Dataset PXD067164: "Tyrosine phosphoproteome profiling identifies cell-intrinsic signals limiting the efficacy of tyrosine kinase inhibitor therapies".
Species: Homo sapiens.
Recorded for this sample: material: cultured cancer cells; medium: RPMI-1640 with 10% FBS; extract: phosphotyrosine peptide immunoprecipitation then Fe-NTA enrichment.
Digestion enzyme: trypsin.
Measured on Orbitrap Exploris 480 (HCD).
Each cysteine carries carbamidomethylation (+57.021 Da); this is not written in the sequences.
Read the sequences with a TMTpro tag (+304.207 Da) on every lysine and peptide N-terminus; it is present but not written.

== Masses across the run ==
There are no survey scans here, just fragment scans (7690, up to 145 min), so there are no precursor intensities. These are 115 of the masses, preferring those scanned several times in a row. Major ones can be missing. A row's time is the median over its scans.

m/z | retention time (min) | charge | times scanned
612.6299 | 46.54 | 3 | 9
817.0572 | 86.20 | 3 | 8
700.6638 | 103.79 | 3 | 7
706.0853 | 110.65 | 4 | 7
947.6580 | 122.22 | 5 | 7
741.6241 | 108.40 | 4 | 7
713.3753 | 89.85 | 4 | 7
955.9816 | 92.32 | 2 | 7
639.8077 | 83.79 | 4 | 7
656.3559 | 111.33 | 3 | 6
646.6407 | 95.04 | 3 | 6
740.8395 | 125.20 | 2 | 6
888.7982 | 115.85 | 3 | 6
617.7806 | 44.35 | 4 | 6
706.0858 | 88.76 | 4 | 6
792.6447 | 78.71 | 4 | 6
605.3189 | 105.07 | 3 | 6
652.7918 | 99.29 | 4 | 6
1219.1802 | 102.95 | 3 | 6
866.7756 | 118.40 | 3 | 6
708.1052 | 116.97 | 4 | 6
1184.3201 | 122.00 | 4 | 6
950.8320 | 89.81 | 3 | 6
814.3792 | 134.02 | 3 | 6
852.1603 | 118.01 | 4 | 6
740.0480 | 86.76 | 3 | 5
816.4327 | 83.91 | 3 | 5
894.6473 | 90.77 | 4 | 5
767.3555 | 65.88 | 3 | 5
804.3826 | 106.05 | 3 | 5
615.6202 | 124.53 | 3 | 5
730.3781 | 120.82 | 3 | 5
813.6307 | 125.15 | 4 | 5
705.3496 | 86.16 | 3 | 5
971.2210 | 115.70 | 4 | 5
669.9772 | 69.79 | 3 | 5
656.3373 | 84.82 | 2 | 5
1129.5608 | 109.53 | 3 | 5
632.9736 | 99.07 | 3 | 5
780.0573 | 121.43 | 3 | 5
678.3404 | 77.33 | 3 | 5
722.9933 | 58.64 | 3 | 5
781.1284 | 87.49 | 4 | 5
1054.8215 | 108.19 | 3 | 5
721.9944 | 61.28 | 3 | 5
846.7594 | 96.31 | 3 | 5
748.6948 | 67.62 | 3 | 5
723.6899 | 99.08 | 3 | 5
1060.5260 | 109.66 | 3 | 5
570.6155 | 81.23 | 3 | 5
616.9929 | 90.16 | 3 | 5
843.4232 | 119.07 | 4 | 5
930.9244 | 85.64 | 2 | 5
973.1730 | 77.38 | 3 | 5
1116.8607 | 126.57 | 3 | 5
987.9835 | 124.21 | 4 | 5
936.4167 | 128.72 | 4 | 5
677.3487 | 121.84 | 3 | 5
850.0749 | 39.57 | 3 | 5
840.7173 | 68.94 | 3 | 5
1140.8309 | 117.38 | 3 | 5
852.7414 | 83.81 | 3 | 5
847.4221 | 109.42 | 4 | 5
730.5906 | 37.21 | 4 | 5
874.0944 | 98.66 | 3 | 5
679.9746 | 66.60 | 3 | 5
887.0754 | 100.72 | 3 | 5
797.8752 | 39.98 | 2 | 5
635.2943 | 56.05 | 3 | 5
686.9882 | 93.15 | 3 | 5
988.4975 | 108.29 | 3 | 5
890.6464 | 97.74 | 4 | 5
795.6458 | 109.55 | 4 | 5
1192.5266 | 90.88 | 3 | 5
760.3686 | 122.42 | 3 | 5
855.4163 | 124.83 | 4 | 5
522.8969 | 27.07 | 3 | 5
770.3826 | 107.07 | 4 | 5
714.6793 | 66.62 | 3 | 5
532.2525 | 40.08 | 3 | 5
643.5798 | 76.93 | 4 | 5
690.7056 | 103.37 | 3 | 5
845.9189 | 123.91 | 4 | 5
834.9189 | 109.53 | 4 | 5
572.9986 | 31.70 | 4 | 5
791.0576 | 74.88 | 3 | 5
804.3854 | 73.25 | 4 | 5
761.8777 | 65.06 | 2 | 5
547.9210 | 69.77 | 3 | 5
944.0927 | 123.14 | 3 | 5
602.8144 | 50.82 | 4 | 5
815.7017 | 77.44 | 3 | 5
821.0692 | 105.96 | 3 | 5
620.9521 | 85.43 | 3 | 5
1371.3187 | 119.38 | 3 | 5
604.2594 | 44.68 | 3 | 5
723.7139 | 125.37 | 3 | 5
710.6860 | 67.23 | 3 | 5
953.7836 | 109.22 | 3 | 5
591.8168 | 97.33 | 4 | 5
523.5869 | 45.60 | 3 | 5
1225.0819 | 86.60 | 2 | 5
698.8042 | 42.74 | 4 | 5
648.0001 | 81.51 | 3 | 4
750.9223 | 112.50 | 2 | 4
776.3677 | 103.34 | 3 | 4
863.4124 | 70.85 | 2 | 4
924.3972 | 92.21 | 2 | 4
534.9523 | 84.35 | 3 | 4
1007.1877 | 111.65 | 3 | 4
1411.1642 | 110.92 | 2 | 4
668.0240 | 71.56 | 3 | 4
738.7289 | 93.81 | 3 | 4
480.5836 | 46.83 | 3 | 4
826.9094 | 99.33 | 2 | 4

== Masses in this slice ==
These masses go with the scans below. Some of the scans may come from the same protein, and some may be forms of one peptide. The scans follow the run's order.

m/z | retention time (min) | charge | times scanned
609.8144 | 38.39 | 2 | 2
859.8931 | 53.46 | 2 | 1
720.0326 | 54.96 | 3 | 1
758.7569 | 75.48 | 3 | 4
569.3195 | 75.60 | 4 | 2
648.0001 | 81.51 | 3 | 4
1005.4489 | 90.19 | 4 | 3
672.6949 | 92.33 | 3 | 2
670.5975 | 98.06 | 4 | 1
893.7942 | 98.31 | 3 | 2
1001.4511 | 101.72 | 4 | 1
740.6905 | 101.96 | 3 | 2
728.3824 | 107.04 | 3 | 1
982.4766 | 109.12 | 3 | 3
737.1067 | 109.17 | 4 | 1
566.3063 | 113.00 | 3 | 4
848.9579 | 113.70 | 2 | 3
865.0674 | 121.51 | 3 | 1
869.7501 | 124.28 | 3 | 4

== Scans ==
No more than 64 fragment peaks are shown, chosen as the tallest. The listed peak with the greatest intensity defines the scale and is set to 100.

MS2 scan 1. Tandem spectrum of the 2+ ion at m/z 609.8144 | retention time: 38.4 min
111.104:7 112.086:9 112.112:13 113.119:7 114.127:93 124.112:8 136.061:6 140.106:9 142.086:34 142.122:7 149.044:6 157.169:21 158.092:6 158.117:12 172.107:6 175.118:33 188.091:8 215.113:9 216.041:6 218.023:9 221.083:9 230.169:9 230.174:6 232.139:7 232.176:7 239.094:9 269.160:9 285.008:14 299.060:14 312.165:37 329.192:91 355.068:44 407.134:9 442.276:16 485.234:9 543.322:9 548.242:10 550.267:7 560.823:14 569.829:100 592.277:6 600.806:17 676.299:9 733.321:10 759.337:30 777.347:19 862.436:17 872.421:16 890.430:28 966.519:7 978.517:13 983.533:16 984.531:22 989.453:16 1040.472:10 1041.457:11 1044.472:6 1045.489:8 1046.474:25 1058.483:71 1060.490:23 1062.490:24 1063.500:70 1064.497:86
Peaks accounted for: [(175.118, "y_1"), (232.139, "y_2"), (329.192, "y_3"), (442.276, "y_4"), (543.322, "y_5"), (548.242, "b_1"), (676.299, "b_2"), (777.347, "b_3"), (890.430, "b_4"), (158.092, "y_1-NH3"), (215.113, "y_2-NH3"), (312.165, "y_3-NH3"), (759.337, "b_3-H2O"), (872.421, "b_4-H2O"), (862.436, "a_4"), (560.823, "prec-H3PO4(2+)"), (600.806, "prec-H2O(2+)"), (112.086, "imm. R-NH3"), (216.041, "imm. Y(ph)")]
Possible identities: {"Y[+79.9663]QTLPGR": 0.99}

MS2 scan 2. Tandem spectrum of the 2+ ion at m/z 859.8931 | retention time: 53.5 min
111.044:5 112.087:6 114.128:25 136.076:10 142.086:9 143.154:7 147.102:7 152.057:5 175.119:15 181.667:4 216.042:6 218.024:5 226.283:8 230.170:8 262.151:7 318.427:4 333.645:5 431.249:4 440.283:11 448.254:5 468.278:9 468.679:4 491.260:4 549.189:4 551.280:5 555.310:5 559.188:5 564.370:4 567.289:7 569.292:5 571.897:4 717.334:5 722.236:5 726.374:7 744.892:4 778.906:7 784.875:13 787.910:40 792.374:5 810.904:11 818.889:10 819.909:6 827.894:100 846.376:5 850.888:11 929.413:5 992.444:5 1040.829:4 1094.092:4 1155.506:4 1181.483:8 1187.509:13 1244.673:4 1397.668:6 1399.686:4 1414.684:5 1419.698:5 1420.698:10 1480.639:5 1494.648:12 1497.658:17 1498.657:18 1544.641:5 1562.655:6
Peaks accounted for: [(175.119, "y_1"), (262.151, "y_2"), (717.334, "y_5"), (846.376, "y_6"), (468.278, "b_1"), (555.310, "b_2"), (726.374, "b_4"), (929.413, "y_7-CH4SO"), (1187.509, "y_10-CH4SO"), (1181.483, "b_7-CH4SO"), (440.283, "a_1"), (810.904, "prec-H3PO4(2+)"), (827.894, "prec-CH4SO(2+)"), (850.888, "prec-H2O(2+)"), (112.087, "imm. R-NH3"), (136.076, "imm. Y"), (216.042, "imm. Y(ph)")]
Possible identities: {"YSGNM[+15.9949]EY[+79.9663]VISR": 0.99}

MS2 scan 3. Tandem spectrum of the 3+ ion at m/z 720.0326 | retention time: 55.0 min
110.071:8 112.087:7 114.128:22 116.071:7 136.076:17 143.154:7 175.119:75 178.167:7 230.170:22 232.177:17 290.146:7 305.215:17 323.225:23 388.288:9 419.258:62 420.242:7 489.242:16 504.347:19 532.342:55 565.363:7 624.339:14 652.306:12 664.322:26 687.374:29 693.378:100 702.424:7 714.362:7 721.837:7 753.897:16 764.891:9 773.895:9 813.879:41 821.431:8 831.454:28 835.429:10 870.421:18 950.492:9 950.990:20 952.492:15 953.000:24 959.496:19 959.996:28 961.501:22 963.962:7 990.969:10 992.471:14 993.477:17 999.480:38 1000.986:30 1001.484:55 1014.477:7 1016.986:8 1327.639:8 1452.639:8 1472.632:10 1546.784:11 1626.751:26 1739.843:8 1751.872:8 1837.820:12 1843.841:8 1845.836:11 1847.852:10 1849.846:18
Peaks accounted for: [(175.119, "y_1"), (290.146, "y_2"), (489.242, "y_4"), (652.306, "y_5"), (1327.639, "y_7"), (664.322, "y_7(2+)"), (721.837, "y_8(2+)"), (1626.751, "y_10"), (813.879, "y_10(2+)"), (1739.843, "y_11"), (870.421, "y_11(2+)"), (419.258, "b_1"), (532.342, "b_2"), (831.454, "b_5"), (753.897, "b_7(2+)"), (835.429, "b_8(2+)"), (504.347, "a_2"), (687.374, "prec-H3PO4(3+)"), (714.362, "prec-NH3(3+)"), (112.087, "imm. R-NH3"), (136.076, "imm. Y"), (305.215, "cleaved tag")]
Possible identities: {"NLPSDY[+79.9663]KYAQDR": 0.98}

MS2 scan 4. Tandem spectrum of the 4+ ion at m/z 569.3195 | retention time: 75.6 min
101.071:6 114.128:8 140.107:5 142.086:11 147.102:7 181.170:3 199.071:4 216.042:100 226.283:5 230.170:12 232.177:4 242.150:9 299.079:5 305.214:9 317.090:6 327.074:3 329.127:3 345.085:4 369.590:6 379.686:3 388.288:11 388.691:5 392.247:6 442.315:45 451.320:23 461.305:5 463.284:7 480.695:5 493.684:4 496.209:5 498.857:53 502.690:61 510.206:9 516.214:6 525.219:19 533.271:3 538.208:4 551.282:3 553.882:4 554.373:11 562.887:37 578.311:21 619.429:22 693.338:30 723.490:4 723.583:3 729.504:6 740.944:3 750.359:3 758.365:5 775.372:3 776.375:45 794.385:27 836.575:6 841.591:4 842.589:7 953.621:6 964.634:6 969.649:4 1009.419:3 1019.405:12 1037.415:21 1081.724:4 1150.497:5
Peaks accounted for: [(451.320, "y_1"), (442.315, "y_2(2+)"), (498.857, "y_3(2+)"), (562.887, "y_4(2+)"), (619.429, "y_5(2+)"), (740.944, "y_6(2+)"), (392.247, "b_1"), (463.284, "b_2"), (578.311, "b_3"), (693.338, "b_4"), (794.385, "b_5"), (1037.415, "b_6"), (1150.497, "b_7"), (554.373, "y_4-NH3(2+)"), (776.375, "b_5-H2O"), (1019.405, "b_6-H2O"), (1009.419, "a_6"), (242.150, "int. LQ"), (317.090, "int. TY[+79.9663]-CO"), (327.074, "int. TY[+79.9663]-H2O"), (345.085, "int. TY[+79.9663]"), (101.071, "imm. Q"), (216.042, "imm. Y(ph)"), (305.214, "cleaved tag")]
Possible identities: {"SADDTY[+79.9663]LQLKK": 0.99}

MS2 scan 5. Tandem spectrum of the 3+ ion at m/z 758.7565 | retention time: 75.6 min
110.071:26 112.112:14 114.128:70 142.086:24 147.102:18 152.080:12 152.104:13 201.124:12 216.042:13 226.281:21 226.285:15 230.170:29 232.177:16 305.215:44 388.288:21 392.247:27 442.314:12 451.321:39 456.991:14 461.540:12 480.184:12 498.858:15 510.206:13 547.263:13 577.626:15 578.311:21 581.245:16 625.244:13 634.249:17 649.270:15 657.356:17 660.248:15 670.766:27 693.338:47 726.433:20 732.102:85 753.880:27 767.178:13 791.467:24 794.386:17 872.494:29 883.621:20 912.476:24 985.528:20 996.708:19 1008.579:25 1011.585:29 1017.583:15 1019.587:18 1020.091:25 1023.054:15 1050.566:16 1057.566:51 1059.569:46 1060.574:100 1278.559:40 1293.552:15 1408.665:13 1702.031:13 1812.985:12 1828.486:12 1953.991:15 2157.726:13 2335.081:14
Same neutral mass as scan 4, in a different charge state and at about the same time. The peaks in common include that scan's b_1, b_3, b_4, b_5, y_1, y_2(2+) and y_3(2+).
Peaks accounted for: [(451.321, "y_1"), (883.621, "y_2"), (442.314, "y_2(2+)"), (996.708, "y_3"), (498.858, "y_3(2+)"), (791.467, "y_7(2+)"), (392.247, "b_1"), (578.311, "b_3"), (693.338, "b_4"), (794.386, "b_5"), (1278.559, "b_8"), (912.476, "b_10(2+)"), (216.042, "imm. Y(ph)"), (305.215, "cleaved tag")]
Possible identities: {"SADDTY[+79.9663]LQLKK": 0.99}

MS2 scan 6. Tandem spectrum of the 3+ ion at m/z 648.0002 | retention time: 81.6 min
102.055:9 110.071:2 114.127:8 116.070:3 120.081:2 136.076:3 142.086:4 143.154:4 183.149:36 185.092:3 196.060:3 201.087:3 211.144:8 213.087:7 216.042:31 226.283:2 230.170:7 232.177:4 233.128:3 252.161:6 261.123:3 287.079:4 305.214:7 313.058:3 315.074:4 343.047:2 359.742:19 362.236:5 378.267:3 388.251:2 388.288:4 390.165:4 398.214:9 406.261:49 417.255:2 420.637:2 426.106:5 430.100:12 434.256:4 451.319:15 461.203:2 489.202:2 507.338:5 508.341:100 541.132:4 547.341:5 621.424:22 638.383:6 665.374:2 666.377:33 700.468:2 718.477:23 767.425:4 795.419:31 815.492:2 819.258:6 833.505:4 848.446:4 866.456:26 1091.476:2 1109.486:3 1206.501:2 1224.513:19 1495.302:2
Peaks accounted for: [(451.319, "y_1"), (508.341, "y_2"), (621.424, "y_3"), (718.477, "y_4"), (359.742, "y_4(2+)"), (833.505, "y_5"), (417.255, "y_5(2+)"), (406.261, "b_1"), (666.377, "b_3"), (795.419, "b_4"), (866.456, "b_5"), (1109.486, "b_6"), (1224.513, "b_7"), (700.468, "y_4-H2O"), (815.492, "y_5-H2O"), (848.446, "b_5-H2O"), (1091.476, "b_6-H2O"), (1206.501, "b_7-H2O"), (378.267, "a_1"), (638.383, "a_3"), (767.425, "a_4"), (183.149, "int. PI-CO"), (185.092, "int. DP-CO"), (201.087, "int. EA"), (211.144, "int. PI"), (213.087, "int. DP"), (233.128, "int. PY-CO"), (261.123, "int. PY"), (287.079, "int. AY[+79.9663]-CO"), (315.074, "int. AY[+79.9663]"), (390.165, "int. PYE"), (430.100, "int. AY[+79.9663]D"), (461.203, "int. PYEA"), (819.258, "int. PYEAY[+79.9663]D"), (102.055, "imm. E"), (136.076, "imm. Y"), (216.042, "imm. Y(ph)"), (305.214, "cleaved tag")]
Possible identities: {"TPYEAY[+79.9663]DPIGK": 0.99}

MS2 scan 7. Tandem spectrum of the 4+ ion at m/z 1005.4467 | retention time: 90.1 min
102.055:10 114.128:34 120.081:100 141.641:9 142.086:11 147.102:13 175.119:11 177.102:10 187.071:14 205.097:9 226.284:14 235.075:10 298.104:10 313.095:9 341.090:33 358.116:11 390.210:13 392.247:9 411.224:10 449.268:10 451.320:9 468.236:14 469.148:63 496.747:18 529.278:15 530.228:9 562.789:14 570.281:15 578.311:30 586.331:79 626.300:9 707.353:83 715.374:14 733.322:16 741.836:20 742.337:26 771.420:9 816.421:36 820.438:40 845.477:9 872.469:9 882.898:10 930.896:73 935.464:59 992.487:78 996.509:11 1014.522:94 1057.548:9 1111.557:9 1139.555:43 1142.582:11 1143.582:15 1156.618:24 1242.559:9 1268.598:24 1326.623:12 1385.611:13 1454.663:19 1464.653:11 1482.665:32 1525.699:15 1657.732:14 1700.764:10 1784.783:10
Peaks accounted for: [(175.119, "y_1"), (390.210, "y_3"), (586.331, "y_5"), (715.374, "y_6"), (816.421, "y_7"), (1014.522, "y_9"), (1142.582, "y_10"), (1385.611, "y_11"), (1482.665, "y_12"), (741.836, "y_12(2+)"), (1784.783, "y_16"), (392.247, "b_1"), (449.268, "b_2"), (578.311, "b_3"), (707.353, "b_4"), (820.438, "b_5"), (935.464, "b_6"), (992.487, "b_7"), (1139.555, "b_8"), (1268.598, "b_9"), (1454.663, "b_11"), (1525.699, "b_12"), (996.509, "y_9-H2O"), (562.789, "y_10-H2O(2+)"), (1464.653, "y_12-H2O"), (733.322, "y_12-NH3(2+)"), (1111.557, "a_8"), (177.102, "int. GF-CO"), (187.071, "int. GE"), (205.097, "int. GF"), (235.075, "int. SM[+15.9949]"), (313.095, "int. PY[+79.9663]-CO"), (341.090, "int. PY[+79.9663]"), (469.148, "int. PY[+79.9663]Q"), (102.055, "imm. E"), (120.081, "imm. F"), (742.337, "y_12(2+)+i"), (1143.582, "y_10+i")]
Possible identities: {"SGEELDGFEGEASSTSM[+15.9949]ISGASSPY[+79.9663]QPTTEPVSQR": 0.99}

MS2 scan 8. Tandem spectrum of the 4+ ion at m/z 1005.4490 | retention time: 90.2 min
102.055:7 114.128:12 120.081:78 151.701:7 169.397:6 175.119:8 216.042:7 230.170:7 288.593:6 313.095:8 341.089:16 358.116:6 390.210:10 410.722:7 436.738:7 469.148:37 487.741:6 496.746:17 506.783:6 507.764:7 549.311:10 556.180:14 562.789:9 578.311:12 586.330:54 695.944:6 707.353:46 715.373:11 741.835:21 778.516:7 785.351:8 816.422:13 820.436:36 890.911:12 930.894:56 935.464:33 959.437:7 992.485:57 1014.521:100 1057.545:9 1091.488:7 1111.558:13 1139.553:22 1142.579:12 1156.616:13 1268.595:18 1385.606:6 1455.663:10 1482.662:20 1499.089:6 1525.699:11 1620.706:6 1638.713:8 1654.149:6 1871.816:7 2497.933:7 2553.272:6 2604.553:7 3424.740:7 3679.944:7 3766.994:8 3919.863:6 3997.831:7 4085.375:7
Same precursor as scan 7 and at about the same time. The peaks in common include scan 7's y_5, y_6, y_7, y_9, y_10, y_11, y_12 and y_12(2+).
Peaks accounted for: [(175.119, "y_1"), (390.210, "y_3"), (586.330, "y_5"), (715.373, "y_6"), (816.422, "y_7"), (1014.521, "y_9"), (507.764, "y_9(2+)"), (1142.579, "y_10"), (1385.606, "y_11"), (1482.662, "y_12"), (741.835, "y_12(2+)"), (785.351, "y_13(2+)"), (1871.816, "y_17"), (578.311, "b_3"), (707.353, "b_4"), (820.436, "b_5"), (935.464, "b_6"), (992.485, "b_7"), (1139.553, "b_8"), (1268.595, "b_9"), (1525.699, "b_12"), (562.789, "y_10-H2O(2+)"), (1638.713, "y_14-H2O"), (1111.558, "a_8"), (313.095, "int. PY[+79.9663]-CO"), (341.089, "int. PY[+79.9663]"), (469.148, "int. PY[+79.9663]Q"), (556.180, "int. SPY[+79.9663]Q"), (102.055, "imm. E"), (120.081, "imm. F"), (216.042, "imm. Y(ph)")]
Possible identities: {"SGEELDGFEGEASSTSM[+15.9949]ISGASSPY[+79.9663]QPTTEPVSQR": 0.99}

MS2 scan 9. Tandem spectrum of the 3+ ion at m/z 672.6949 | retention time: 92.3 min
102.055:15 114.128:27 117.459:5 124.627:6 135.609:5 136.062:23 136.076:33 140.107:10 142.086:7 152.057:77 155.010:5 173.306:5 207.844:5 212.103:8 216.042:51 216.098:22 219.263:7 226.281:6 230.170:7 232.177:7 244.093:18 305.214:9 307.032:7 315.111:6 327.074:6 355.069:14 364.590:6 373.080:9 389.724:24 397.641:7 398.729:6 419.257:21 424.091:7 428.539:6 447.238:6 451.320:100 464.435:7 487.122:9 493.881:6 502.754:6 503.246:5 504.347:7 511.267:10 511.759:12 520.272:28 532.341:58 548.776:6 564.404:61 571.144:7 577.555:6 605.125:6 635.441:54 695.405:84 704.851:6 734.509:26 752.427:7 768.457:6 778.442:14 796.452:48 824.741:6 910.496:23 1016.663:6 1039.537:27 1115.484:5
Peaks accounted for: [(451.320, "y_1"), (564.404, "y_2"), (635.441, "y_3"), (734.509, "y_4"), (419.257, "b_1"), (532.341, "b_2"), (695.405, "b_3"), (796.452, "b_4"), (910.496, "b_5"), (1039.537, "b_6"), (778.442, "b_4-H2O"), (504.347, "a_2"), (768.457, "a_4"), (216.098, "int. TN"), (244.093, "int. NE"), (355.069, "int. EY[+79.9663]-H2O"), (373.080, "int. EY[+79.9663]"), (487.122, "int. NEY[+79.9663]"), (102.055, "imm. E"), (136.076, "imm. Y"), (216.042, "imm. Y(ph)"), (305.214, "cleaved tag")]
Possible identities: {"NLYTNEY[+79.9663]VAIK": 0.99}

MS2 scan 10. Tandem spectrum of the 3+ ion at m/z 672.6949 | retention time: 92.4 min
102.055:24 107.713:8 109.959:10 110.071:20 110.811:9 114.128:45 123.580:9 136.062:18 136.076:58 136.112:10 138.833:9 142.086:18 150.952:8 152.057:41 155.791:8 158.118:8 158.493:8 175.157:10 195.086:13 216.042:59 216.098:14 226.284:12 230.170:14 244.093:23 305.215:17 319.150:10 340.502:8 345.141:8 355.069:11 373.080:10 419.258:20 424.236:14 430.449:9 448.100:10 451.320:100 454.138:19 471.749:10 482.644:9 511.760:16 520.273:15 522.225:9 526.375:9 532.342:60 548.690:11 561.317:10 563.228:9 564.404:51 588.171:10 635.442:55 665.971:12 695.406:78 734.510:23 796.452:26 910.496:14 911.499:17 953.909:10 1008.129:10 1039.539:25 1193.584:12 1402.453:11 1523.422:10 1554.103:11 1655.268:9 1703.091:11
The same precursor as scan 9 and at about the same time. Shared peaks include scan 9's b_3, b_4, b_5, b_6, y_1, y_2, y_3 and y_4.
Peaks accounted for: [(451.320, "y_1"), (564.404, "y_2"), (635.442, "y_3"), (734.510, "y_4"), (419.258, "b_1"), (532.342, "b_2"), (695.406, "b_3"), (796.452, "b_4"), (910.496, "b_5"), (1039.539, "b_6"), (216.098, "int. TN"), (244.093, "int. NE"), (345.141, "int. TNE"), (355.069, "int. EY[+79.9663]-H2O"), (373.080, "int. EY[+79.9663]"), (588.171, "int. TNEY[+79.9663]"), (102.055, "imm. E"), (136.076, "imm. Y"), (216.042, "imm. Y(ph)"), (305.215, "cleaved tag")]
Possible identities: {"NLYTNEY[+79.9663]VAIK": 0.99}

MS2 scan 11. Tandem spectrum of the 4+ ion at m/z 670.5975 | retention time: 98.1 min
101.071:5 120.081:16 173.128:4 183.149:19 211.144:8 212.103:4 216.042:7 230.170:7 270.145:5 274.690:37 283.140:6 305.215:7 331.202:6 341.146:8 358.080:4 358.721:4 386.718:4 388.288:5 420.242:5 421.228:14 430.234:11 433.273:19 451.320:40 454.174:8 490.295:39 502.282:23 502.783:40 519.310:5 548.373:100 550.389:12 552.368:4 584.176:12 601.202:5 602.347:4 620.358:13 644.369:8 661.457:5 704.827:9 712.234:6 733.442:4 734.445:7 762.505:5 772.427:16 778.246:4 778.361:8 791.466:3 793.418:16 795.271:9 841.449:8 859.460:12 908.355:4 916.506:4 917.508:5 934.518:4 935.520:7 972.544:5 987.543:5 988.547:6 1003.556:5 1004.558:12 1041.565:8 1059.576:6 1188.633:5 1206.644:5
Peaks accounted for: [(451.320, "y_1"), (548.373, "y_2"), (274.690, "y_2(2+)"), (661.457, "y_3"), (762.505, "y_4"), (433.273, "b_1"), (490.295, "b_2"), (644.369, "b_4"), (772.427, "b_5"), (859.460, "b_6"), (972.544, "b_7"), (1059.576, "b_8"), (1206.644, "b_9"), (841.449, "b_6-H2O"), (1041.565, "b_8-H2O"), (1188.633, "b_9-H2O"), (183.149, "int. LP-CO"), (211.144, "int. LP"), (212.103, "int. GPG"), (283.140, "int. PGQ"), (341.146, "int. PEN"), (358.080, "int. NY[+79.9663]"), (584.176, "int. PENY[+79.9663]"), (712.234, "int. PENY[+79.9663]Q"), (101.071, "imm. Q"), (120.081, "imm. F"), (216.042, "imm. Y(ph)"), (305.215, "cleaved tag")]
Possible identities: {"QGPGQSLSFPENY[+79.9663]QTLPK": 0.98}

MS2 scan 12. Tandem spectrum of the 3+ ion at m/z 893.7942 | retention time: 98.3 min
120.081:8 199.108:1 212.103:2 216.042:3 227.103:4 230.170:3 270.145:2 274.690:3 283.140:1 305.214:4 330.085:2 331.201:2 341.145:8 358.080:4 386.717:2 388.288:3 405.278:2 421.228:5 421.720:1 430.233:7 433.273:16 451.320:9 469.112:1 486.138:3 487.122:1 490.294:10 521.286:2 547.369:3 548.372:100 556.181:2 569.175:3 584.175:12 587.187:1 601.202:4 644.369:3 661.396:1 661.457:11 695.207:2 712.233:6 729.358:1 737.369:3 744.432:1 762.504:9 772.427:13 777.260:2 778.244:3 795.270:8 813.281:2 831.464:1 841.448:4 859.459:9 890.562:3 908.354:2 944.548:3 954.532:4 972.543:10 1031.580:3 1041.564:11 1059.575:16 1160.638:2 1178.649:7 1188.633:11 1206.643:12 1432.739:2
The same neutral mass as scan 11, in a different charge state and at about the same time. The peaks in common include scan 11's b_7, b_8, b_9, y_1, y_2, y_2(2+), y_3 and y_4.
Peaks accounted for: [(451.320, "y_1"), (548.372, "y_2"), (274.690, "y_2(2+)"), (661.457, "y_3"), (762.504, "y_4"), (890.562, "y_5"), (737.369, "y_9(2+)"), (433.273, "b_1"), (490.294, "b_2"), (644.369, "b_4"), (772.427, "b_5"), (859.459, "b_6"), (972.543, "b_7"), (1059.575, "b_8"), (1206.643, "b_9"), (1432.739, "b_11"), (841.448, "b_6-H2O"), (954.532, "b_7-H2O"), (1041.564, "b_8-H2O"), (1188.633, "b_9-H2O"), (405.278, "a_1"), (744.432, "a_5"), (831.464, "a_6"), (944.548, "a_7"), (1031.580, "a_8"), (1178.649, "a_9"), (199.108, "int. PE-CO"), (212.103, "int. GPG"), (227.103, "int. PE"), (283.140, "int. PGQ"), (330.085, "int. NY[+79.9663]-CO"), (341.145, "int. PEN"), (358.080, "int. NY[+79.9663]"), (469.112, "int. ENY[+79.9663]-H2O"), (486.138, "int. NY[+79.9663]Q"), (487.122, "int. ENY[+79.9663]"), (584.175, "int. PENY[+79.9663]"), (587.187, "int. NY[+79.9663]QT"), (712.233, "int. PENY[+79.9663]Q"), (813.281, "int. PENY[+79.9663]QT"), (120.081, "imm. F"), (216.042, "imm. Y(ph)"), (305.214, "cleaved tag")]
Possible identities: {"QGPGQSLSFPENY[+79.9663]QTLPK": 0.99}

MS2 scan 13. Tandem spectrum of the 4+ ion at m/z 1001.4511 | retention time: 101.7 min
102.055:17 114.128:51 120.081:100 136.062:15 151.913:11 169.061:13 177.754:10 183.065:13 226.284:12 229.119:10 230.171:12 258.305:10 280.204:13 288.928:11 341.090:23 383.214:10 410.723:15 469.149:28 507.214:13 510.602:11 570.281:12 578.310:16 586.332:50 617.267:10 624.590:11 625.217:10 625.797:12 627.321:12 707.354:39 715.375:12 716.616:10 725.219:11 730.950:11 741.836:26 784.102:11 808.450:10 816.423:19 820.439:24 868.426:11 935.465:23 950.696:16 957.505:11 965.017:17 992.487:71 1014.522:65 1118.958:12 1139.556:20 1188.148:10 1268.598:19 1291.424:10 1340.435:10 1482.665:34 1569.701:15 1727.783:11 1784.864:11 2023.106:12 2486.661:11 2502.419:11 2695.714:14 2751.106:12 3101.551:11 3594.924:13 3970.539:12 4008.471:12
Relative to scan 7, this peptide measures about 15.98 Da lighter. Recurring here: that scan's b_8, b_9, y_5, y_6, y_7, y_9, y_12 and y_12(2+).
Peaks accounted for: [(586.332, "y_5"), (715.375, "y_6"), (816.423, "y_7"), (1014.522, "y_9"), (1482.665, "y_12"), (741.836, "y_12(2+)"), (1569.701, "y_13"), (578.310, "b_3"), (707.354, "b_4"), (820.439, "b_5"), (935.465, "b_6"), (992.487, "b_7"), (1139.556, "b_8"), (1268.598, "b_9"), (229.119, "int. LD"), (341.090, "int. PY[+79.9663]"), (469.149, "int. PY[+79.9663]Q"), (102.055, "imm. E"), (120.081, "imm. F")]
Possible identities: {"SGEELDGFEGEASSTSMISGASSPY[+79.9663]QPTTEPVSQR": 0.90}

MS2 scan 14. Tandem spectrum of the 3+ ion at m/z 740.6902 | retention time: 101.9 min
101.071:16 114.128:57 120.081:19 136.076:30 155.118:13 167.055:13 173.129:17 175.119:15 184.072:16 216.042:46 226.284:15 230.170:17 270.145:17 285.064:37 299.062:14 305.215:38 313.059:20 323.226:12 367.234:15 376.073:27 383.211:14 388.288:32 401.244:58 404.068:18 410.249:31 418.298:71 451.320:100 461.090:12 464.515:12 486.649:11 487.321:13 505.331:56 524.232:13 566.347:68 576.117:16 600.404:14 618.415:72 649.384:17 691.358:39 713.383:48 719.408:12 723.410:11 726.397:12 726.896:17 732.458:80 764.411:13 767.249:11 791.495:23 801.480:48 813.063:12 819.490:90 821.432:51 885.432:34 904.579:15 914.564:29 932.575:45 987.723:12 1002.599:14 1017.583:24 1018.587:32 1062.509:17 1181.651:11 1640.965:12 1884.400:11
Peaks accounted for: [(451.320, "y_1"), (566.347, "y_2"), (713.383, "y_3"), (885.432, "y_5"), (418.298, "b_1"), (505.331, "b_2"), (618.415, "b_3"), (732.458, "b_4"), (819.490, "b_5"), (932.575, "b_6"), (649.384, "y_3-CH4SO"), (764.411, "y_4-CH4SO"), (821.432, "y_5-CH4SO"), (487.321, "b_2-H2O"), (600.404, "b_3-H2O"), (801.480, "b_5-H2O"), (914.564, "b_6-H2O"), (791.495, "a_5"), (904.579, "a_6"), (376.073, "int. CY[+79.9663]-CO"), (404.068, "int. CY[+79.9663]"), (461.090, "int. CY[+79.9663]G"), (576.117, "int. CY[+79.9663]GD"), (136.076, "imm. Y"), (216.042, "imm. Y(ph)"), (305.215, "cleaved tag")]
Possible identities: {"ISLNSLCY[+79.9663]GDM[+15.9949]DK": 0.99}

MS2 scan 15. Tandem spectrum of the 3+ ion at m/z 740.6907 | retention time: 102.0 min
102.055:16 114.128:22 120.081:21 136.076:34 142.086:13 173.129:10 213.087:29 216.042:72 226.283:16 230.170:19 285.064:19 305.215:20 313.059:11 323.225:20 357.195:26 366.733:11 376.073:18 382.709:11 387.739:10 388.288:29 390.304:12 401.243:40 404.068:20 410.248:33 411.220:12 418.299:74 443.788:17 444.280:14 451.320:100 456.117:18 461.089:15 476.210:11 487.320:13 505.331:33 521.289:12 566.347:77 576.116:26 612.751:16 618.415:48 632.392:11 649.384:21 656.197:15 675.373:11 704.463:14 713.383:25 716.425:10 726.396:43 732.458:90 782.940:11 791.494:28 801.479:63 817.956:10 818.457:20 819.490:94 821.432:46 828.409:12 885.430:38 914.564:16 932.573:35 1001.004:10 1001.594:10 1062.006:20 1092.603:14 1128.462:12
The same precursor as scan 14 and at about the same time. Recurring here: that scan's b_3, b_4, b_5, b_6, y_1, y_2, y_3 and y_5.
Peaks accounted for: [(451.320, "y_1"), (566.347, "y_2"), (713.383, "y_3"), (357.195, "y_3(2+)"), (828.409, "y_4"), (885.430, "y_5"), (1128.462, "y_6"), (418.299, "b_1"), (505.331, "b_2"), (618.415, "b_3"), (732.458, "b_4"), (819.490, "b_5"), (932.573, "b_6"), (1092.603, "b_7"), (649.384, "y_3-CH4SO"), (821.432, "y_5-CH4SO"), (487.320, "b_2-H2O"), (801.479, "b_5-H2O"), (914.564, "b_6-H2O"), (390.304, "a_1"), (704.463, "a_4"), (791.494, "a_5"), (376.073, "int. CY[+79.9663]-CO"), (404.068, "int. CY[+79.9663]"), (461.089, "int. CY[+79.9663]G"), (576.116, "int. CY[+79.9663]GD"), (136.076, "imm. Y"), (216.042, "imm. Y(ph)"), (305.215, "cleaved tag")]
Possible identities: {"ISLNSLCY[+79.9663]GDM[+15.9949]DK": 0.99}

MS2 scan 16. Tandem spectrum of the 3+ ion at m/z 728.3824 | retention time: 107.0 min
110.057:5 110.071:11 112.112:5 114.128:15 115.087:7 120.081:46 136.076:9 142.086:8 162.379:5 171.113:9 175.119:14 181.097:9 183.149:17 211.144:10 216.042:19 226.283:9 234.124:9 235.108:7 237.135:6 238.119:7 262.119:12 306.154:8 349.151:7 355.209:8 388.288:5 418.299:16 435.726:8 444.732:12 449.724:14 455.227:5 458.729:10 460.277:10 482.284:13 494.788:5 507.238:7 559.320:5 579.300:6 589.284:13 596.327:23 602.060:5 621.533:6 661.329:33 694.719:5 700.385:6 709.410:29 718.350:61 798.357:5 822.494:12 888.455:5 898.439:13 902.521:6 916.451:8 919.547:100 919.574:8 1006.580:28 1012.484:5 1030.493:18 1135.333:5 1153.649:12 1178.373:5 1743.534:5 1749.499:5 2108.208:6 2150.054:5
Peaks accounted for: [(175.119, "y_1"), (482.284, "y_4"), (596.327, "y_5"), (709.410, "y_6"), (355.209, "y_6(2+)"), (822.494, "y_7"), (919.547, "y_8"), (460.277, "y_8(2+)"), (1006.580, "y_9"), (1153.649, "y_10"), (589.284, "y_15(3+)"), (418.299, "b_1"), (661.329, "b_2"), (718.350, "b_3"), (916.451, "b_5"), (1030.493, "b_6"), (579.300, "y_5-NH3"), (902.521, "y_8-NH3"), (494.788, "y_9-H2O(2+)"), (898.439, "b_5-H2O"), (1012.484, "b_6-H2O"), (888.455, "a_5"), (171.113, "int. VA"), (183.149, "int. PI-CO"), (211.144, "int. PI"), (234.124, "int. NF-CO"), (235.108, "int. FS"), (237.135, "int. HV"), (262.119, "int. NF"), (349.151, "int. NFS"), (110.071, "imm. H"), (120.081, "imm. F"), (136.076, "imm. Y"), (216.042, "imm. Y(ph)")]
Possible identities: {"LY[+79.9663]GPTNFSPIINHVAR": 0.99}

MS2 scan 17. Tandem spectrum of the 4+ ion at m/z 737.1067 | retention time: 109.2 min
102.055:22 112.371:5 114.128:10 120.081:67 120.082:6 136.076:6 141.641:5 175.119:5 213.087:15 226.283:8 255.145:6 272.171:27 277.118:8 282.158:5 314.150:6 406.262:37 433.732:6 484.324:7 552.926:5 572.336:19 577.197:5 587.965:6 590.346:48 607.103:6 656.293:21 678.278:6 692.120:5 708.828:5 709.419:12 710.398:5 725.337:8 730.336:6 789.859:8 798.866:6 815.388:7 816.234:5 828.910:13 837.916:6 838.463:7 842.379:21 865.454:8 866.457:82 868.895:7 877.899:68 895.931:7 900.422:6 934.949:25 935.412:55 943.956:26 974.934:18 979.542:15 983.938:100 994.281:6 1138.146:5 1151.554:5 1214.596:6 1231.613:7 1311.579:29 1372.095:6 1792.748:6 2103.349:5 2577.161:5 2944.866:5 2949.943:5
Peaks accounted for: [(175.119, "y_1"), (272.171, "y_2"), (484.324, "y_4"), (1311.579, "y_10"), (656.293, "y_10(2+)"), (798.866, "y_12(2+)"), (842.379, "y_13(2+)"), (877.899, "y_14(2+)"), (935.412, "y_15(2+)"), (983.938, "y_16(2+)"), (406.262, "b_1"), (590.346, "b_3"), (866.457, "b_5"), (979.542, "b_6"), (255.145, "y_2-NH3"), (725.337, "y_11-H2O(2+)"), (789.859, "y_12-H2O(2+)"), (868.895, "y_14-H2O(2+)"), (974.934, "y_16-H2O(2+)"), (572.336, "b_3-H2O"), (838.463, "a_5"), (213.087, "int. PD"), (277.118, "int. FE"), (102.055, "imm. E"), (120.081, "imm. F"), (136.076, "imm. Y")]
Possible identities: {"TPSFELPDASERPPTY[+79.9663]CELVPR": 0.95}

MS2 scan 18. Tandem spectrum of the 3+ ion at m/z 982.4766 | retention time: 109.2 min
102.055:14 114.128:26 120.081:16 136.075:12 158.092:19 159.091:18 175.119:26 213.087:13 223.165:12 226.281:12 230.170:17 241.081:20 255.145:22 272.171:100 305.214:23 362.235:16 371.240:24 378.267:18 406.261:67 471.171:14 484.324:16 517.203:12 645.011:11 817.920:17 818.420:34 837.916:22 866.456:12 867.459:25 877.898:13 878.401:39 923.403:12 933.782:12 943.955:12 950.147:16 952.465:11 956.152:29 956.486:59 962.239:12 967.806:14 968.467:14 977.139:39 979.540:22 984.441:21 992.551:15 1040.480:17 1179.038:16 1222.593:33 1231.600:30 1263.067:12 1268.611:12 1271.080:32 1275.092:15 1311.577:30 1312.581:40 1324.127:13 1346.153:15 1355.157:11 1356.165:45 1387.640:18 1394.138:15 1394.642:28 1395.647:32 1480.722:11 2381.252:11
The same neutral mass as scan 17, in a different charge state and at about the same time. Shared peaks include scan 17's b_1, b_5, b_6, y_1, y_2, y_4, y_10 and y_14(2+).
Peaks accounted for: [(175.119, "y_1"), (272.171, "y_2"), (371.240, "y_3"), (484.324, "y_4"), (1311.577, "y_10"), (877.898, "y_14(2+)"), (1040.480, "y_17(2+)"), (406.261, "b_1"), (866.456, "b_5"), (979.540, "b_6"), (817.920, "b_12(2+)"), (158.092, "y_1-NH3"), (255.145, "y_2-NH3"), (956.486, "b_15-H2O(2+)"), (378.267, "a_1"), (102.055, "imm. E"), (120.081, "imm. F"), (136.075, "imm. Y"), (305.214, "cleaved tag"), (1312.581, "y_10+i")]
Possible identities: {"TPSFELPDASERPPTY[+79.9663]CELVPR": 0.80, "TPSFELPDASERPPT[+79.9663]YCELVPR": 0.10}
The peaks do not settle the modification site.

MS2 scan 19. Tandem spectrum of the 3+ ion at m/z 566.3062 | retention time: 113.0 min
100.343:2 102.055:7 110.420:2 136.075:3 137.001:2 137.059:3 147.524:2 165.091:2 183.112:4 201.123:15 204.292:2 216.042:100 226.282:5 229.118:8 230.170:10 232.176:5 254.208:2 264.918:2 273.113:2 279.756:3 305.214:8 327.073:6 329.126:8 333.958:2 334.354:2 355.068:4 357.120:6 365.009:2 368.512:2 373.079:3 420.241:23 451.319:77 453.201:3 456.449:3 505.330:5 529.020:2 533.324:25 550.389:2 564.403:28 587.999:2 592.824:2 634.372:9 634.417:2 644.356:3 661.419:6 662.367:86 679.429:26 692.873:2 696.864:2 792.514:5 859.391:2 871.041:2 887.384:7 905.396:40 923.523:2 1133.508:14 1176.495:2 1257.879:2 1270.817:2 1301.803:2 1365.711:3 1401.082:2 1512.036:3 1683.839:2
Peaks accounted for: [(451.319, "y_1"), (564.403, "y_2"), (679.429, "y_3"), (792.514, "y_4"), (420.241, "b_1"), (533.324, "b_2"), (662.367, "b_3"), (905.396, "b_4"), (1133.508, "b_6"), (661.419, "y_3-H2O"), (644.356, "b_3-H2O"), (887.384, "b_4-H2O"), (505.330, "a_2"), (634.372, "a_3"), (201.123, "int. LD-CO"), (229.118, "int. LD"), (329.126, "int. Y[+79.9663]L-CO"), (355.068, "int. EY[+79.9663]-H2O"), (357.120, "int. Y[+79.9663]L"), (373.079, "int. EY[+79.9663]"), (102.055, "imm. E"), (136.075, "imm. Y"), (216.042, "imm. Y(ph)"), (305.214, "cleaved tag")]
Possible identities: {"DLEY[+79.9663]LDLK": 0.99}

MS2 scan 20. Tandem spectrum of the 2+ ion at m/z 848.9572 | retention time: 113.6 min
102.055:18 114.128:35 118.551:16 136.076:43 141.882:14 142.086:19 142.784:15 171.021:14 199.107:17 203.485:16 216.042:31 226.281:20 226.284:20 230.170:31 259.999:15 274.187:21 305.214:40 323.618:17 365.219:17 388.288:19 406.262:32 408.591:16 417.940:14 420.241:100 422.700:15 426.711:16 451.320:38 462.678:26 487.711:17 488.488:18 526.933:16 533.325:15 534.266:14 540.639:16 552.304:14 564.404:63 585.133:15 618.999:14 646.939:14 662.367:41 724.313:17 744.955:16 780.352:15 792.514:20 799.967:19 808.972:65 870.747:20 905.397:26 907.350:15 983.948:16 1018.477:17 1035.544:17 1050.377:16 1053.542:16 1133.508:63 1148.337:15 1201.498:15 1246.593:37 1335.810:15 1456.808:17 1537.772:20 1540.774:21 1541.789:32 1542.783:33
Same neutral mass as scan 19, in a different charge state. Recurring here: that scan's b_1, b_2, b_3, b_4, b_6, y_1, y_2 and y_4.
Peaks accounted for: [(451.320, "y_1"), (564.404, "y_2"), (792.514, "y_4"), (1035.544, "y_5"), (420.241, "b_1"), (533.325, "b_2"), (662.367, "b_3"), (905.397, "b_4"), (1018.477, "b_5"), (1133.508, "b_6"), (1246.593, "b_7"), (799.967, "prec-H3PO4(2+)"), (102.055, "imm. E"), (136.076, "imm. Y"), (216.042, "imm. Y(ph)"), (305.214, "cleaved tag")]
Possible identities: {"DLEY[+79.9663]LDLK": 0.99}

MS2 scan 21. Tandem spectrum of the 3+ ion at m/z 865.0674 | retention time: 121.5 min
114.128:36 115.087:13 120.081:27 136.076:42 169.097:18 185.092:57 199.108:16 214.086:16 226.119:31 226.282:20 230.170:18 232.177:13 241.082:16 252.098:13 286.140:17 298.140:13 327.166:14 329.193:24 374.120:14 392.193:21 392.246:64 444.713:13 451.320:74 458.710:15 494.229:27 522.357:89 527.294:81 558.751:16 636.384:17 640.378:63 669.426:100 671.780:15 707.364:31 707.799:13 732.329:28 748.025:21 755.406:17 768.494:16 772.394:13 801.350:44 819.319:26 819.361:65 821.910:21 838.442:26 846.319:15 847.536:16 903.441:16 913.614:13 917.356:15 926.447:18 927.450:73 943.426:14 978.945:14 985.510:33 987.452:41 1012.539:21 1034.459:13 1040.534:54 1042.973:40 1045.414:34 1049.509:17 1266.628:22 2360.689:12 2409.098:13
Peaks accounted for: [(329.193, "y_3"), (527.294, "y_5"), (640.378, "y_6"), (755.406, "y_7"), (1049.509, "y_9"), (392.246, "b_1"), (732.329, "b_3"), (819.361, "b_4"), (987.452, "b_6"), (838.442, "y_8-CH4SO"), (985.510, "y_9-CH4SO"), (801.350, "b_4-H2O"), (298.140, "int. PAE"), (374.120, "int. EED"), (120.081, "imm. F"), (136.076, "imm. Y")]
Possible identities: {"SPY[+79.9663]SPAEEDALFM[+15.9949]DLPTGPR": 0.90}

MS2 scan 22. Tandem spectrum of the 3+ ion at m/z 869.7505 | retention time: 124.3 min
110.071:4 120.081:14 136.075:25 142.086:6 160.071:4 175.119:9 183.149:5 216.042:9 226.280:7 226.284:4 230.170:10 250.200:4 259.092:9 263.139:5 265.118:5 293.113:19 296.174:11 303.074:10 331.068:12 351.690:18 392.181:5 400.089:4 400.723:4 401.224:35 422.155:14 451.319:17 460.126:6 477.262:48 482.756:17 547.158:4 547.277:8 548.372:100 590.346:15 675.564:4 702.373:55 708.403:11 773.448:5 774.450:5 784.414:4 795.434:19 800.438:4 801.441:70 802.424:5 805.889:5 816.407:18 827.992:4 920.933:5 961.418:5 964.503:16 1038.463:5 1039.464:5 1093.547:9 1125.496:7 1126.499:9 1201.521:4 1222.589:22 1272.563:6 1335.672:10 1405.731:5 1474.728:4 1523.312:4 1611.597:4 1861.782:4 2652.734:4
Peaks accounted for: [(451.319, "y_1"), (548.372, "y_2"), (708.403, "y_3"), (795.434, "y_4"), (1038.463, "y_5"), (1125.496, "y_6"), (1272.563, "y_7"), (477.262, "b_2"), (702.373, "b_4"), (801.441, "b_5"), (964.503, "b_6"), (1093.547, "b_7"), (1222.589, "b_8"), (1335.672, "b_9"), (784.414, "b_5-NH3"), (773.448, "a_5"), (259.092, "int. EE"), (263.139, "int. VY"), (265.118, "int. YE-CO"), (293.113, "int. YE"), (303.074, "int. SY[+79.9663]-CO"), (331.068, "int. SY[+79.9663]"), (392.181, "int. VYE"), (422.155, "int. YEE"), (120.081, "imm. F"), (136.075, "imm. Y"), (216.042, "imm. Y(ph)"), (1039.464, "y_5+i"), (1126.499, "y_6+i")]
Possible identities: {"GDPQVYEELFSY[+79.9663]SCPK": 0.99}

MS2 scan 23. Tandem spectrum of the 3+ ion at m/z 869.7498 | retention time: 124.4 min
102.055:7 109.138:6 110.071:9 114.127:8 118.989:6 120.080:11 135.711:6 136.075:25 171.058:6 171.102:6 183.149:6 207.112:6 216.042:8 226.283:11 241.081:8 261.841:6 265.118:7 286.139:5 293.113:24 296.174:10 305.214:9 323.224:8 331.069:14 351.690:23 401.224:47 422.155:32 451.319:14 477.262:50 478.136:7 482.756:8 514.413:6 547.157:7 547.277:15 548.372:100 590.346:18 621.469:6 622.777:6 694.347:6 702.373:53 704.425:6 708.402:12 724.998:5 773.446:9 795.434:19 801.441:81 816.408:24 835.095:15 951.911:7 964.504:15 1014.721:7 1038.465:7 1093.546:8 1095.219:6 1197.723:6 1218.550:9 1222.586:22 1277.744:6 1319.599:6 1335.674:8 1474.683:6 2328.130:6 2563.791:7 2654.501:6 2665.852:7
Same precursor as scan 22 and at about the same time. Recurring here: that scan's b_7, b_8, b_9, y_1, y_2, y_3, y_4 and y_5.
Peaks accounted for: [(451.319, "y_1"), (548.372, "y_2"), (708.402, "y_3"), (795.434, "y_4"), (1038.465, "y_5"), (477.262, "b_2"), (702.373, "b_4"), (801.441, "b_5"), (964.504, "b_6"), (1093.546, "b_7"), (1222.586, "b_8"), (1335.674, "b_9"), (773.446, "a_5"), (265.118, "int. YE-CO"), (293.113, "int. YE"), (331.069, "int. SY[+79.9663]"), (422.155, "int. YEE"), (478.136, "int. FSY[+79.9663]"), (102.055, "imm. E"), (120.080, "imm. F"), (136.075, "imm. Y"), (216.042, "imm. Y(ph)"), (305.214, "cleaved tag")]
Possible identities: {"GDPQVYEELFSY[+79.9663]SCPK": 0.98}

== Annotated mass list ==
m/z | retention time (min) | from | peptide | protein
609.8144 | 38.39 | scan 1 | Y[+79.9663]QTLPGR | PLEKHA7
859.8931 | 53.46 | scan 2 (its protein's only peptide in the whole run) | YSGNM[+15.9949]EY[+79.9663]VISR | LATS1 (rests on one peptide)
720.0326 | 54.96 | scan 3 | NLPSDY[+79.9663]KYAQDR | PLEKHA7
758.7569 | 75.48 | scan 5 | SADDTY[+79.9663]LQLKK | PLEKHA7
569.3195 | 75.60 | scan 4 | SADDTY[+79.9663]LQLKK | PLEKHA7
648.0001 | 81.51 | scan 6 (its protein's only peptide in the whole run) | TPYEAY[+79.9663]DPIGK | KIRREL1 (rests on one peptide)
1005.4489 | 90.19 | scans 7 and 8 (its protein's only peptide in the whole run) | SGEELDGFEGEASSTSM[+15.9949]ISGASSPY[+79.9663]QPTTEPVSQR | CMTM4 (rests on one peptide)
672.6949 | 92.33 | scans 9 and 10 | NLYTNEY[+79.9663]VAIK | CSNK1G1 (or a close relative)
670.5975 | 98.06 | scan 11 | QGPGQSLSFPENY[+79.9663]QTLPK | PLEKHA7
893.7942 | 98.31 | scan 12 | QGPGQSLSFPENY[+79.9663]QTLPK | PLEKHA7
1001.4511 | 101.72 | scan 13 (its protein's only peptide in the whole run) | SGEELDGFEGEASSTSMISGASSPY[+79.9663]QPTTEPVSQR | CMTM4 (rests on one peptide)
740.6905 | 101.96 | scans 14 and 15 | ISLNSLCY[+79.9663]GDM[+15.9949]DK | CPNE3
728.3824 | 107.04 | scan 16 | LY[+79.9663]GPTNFSPIINHVAR | CPNE3
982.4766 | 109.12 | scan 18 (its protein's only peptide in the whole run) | TPSFELPDASERPPTY[+79.9663]CELVPR (site uncertain) | SH2D3A (rests on one peptide)
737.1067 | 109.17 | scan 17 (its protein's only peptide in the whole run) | TPSFELPDASERPPTY[+79.9663]CELVPR | SH2D3A (rests on one peptide)
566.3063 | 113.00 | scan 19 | DLEY[+79.9663]LDLK | PLEKHA7
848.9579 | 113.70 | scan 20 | DLEY[+79.9663]LDLK | PLEKHA7
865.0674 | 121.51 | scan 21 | SPY[+79.9663]SPAEEDALFM[+15.9949]DLPTGPR | PLEKHA7
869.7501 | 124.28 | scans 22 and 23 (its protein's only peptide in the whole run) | GDPQVYEELFSY[+79.9663]SCPK | EIF3L (rests on one peptide)

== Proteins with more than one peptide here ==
- Scans 1, 3, 4, 5, 11, 12, 19, 20 and 21: 6 peptides of Pleckstrin homology domain-containing family A member 7 (PLEKHA7, Q6IQ23). These scans cover residues 363-382, 458-475, 490-501, 651-669 and 1011-1017 of its 1121 residues.
- Scans 14, 15 and 16: 2 peptides of Copine-3 (CPNE3, O75131). These scans cover residues 196-208 and 391-406 of its 537 residues.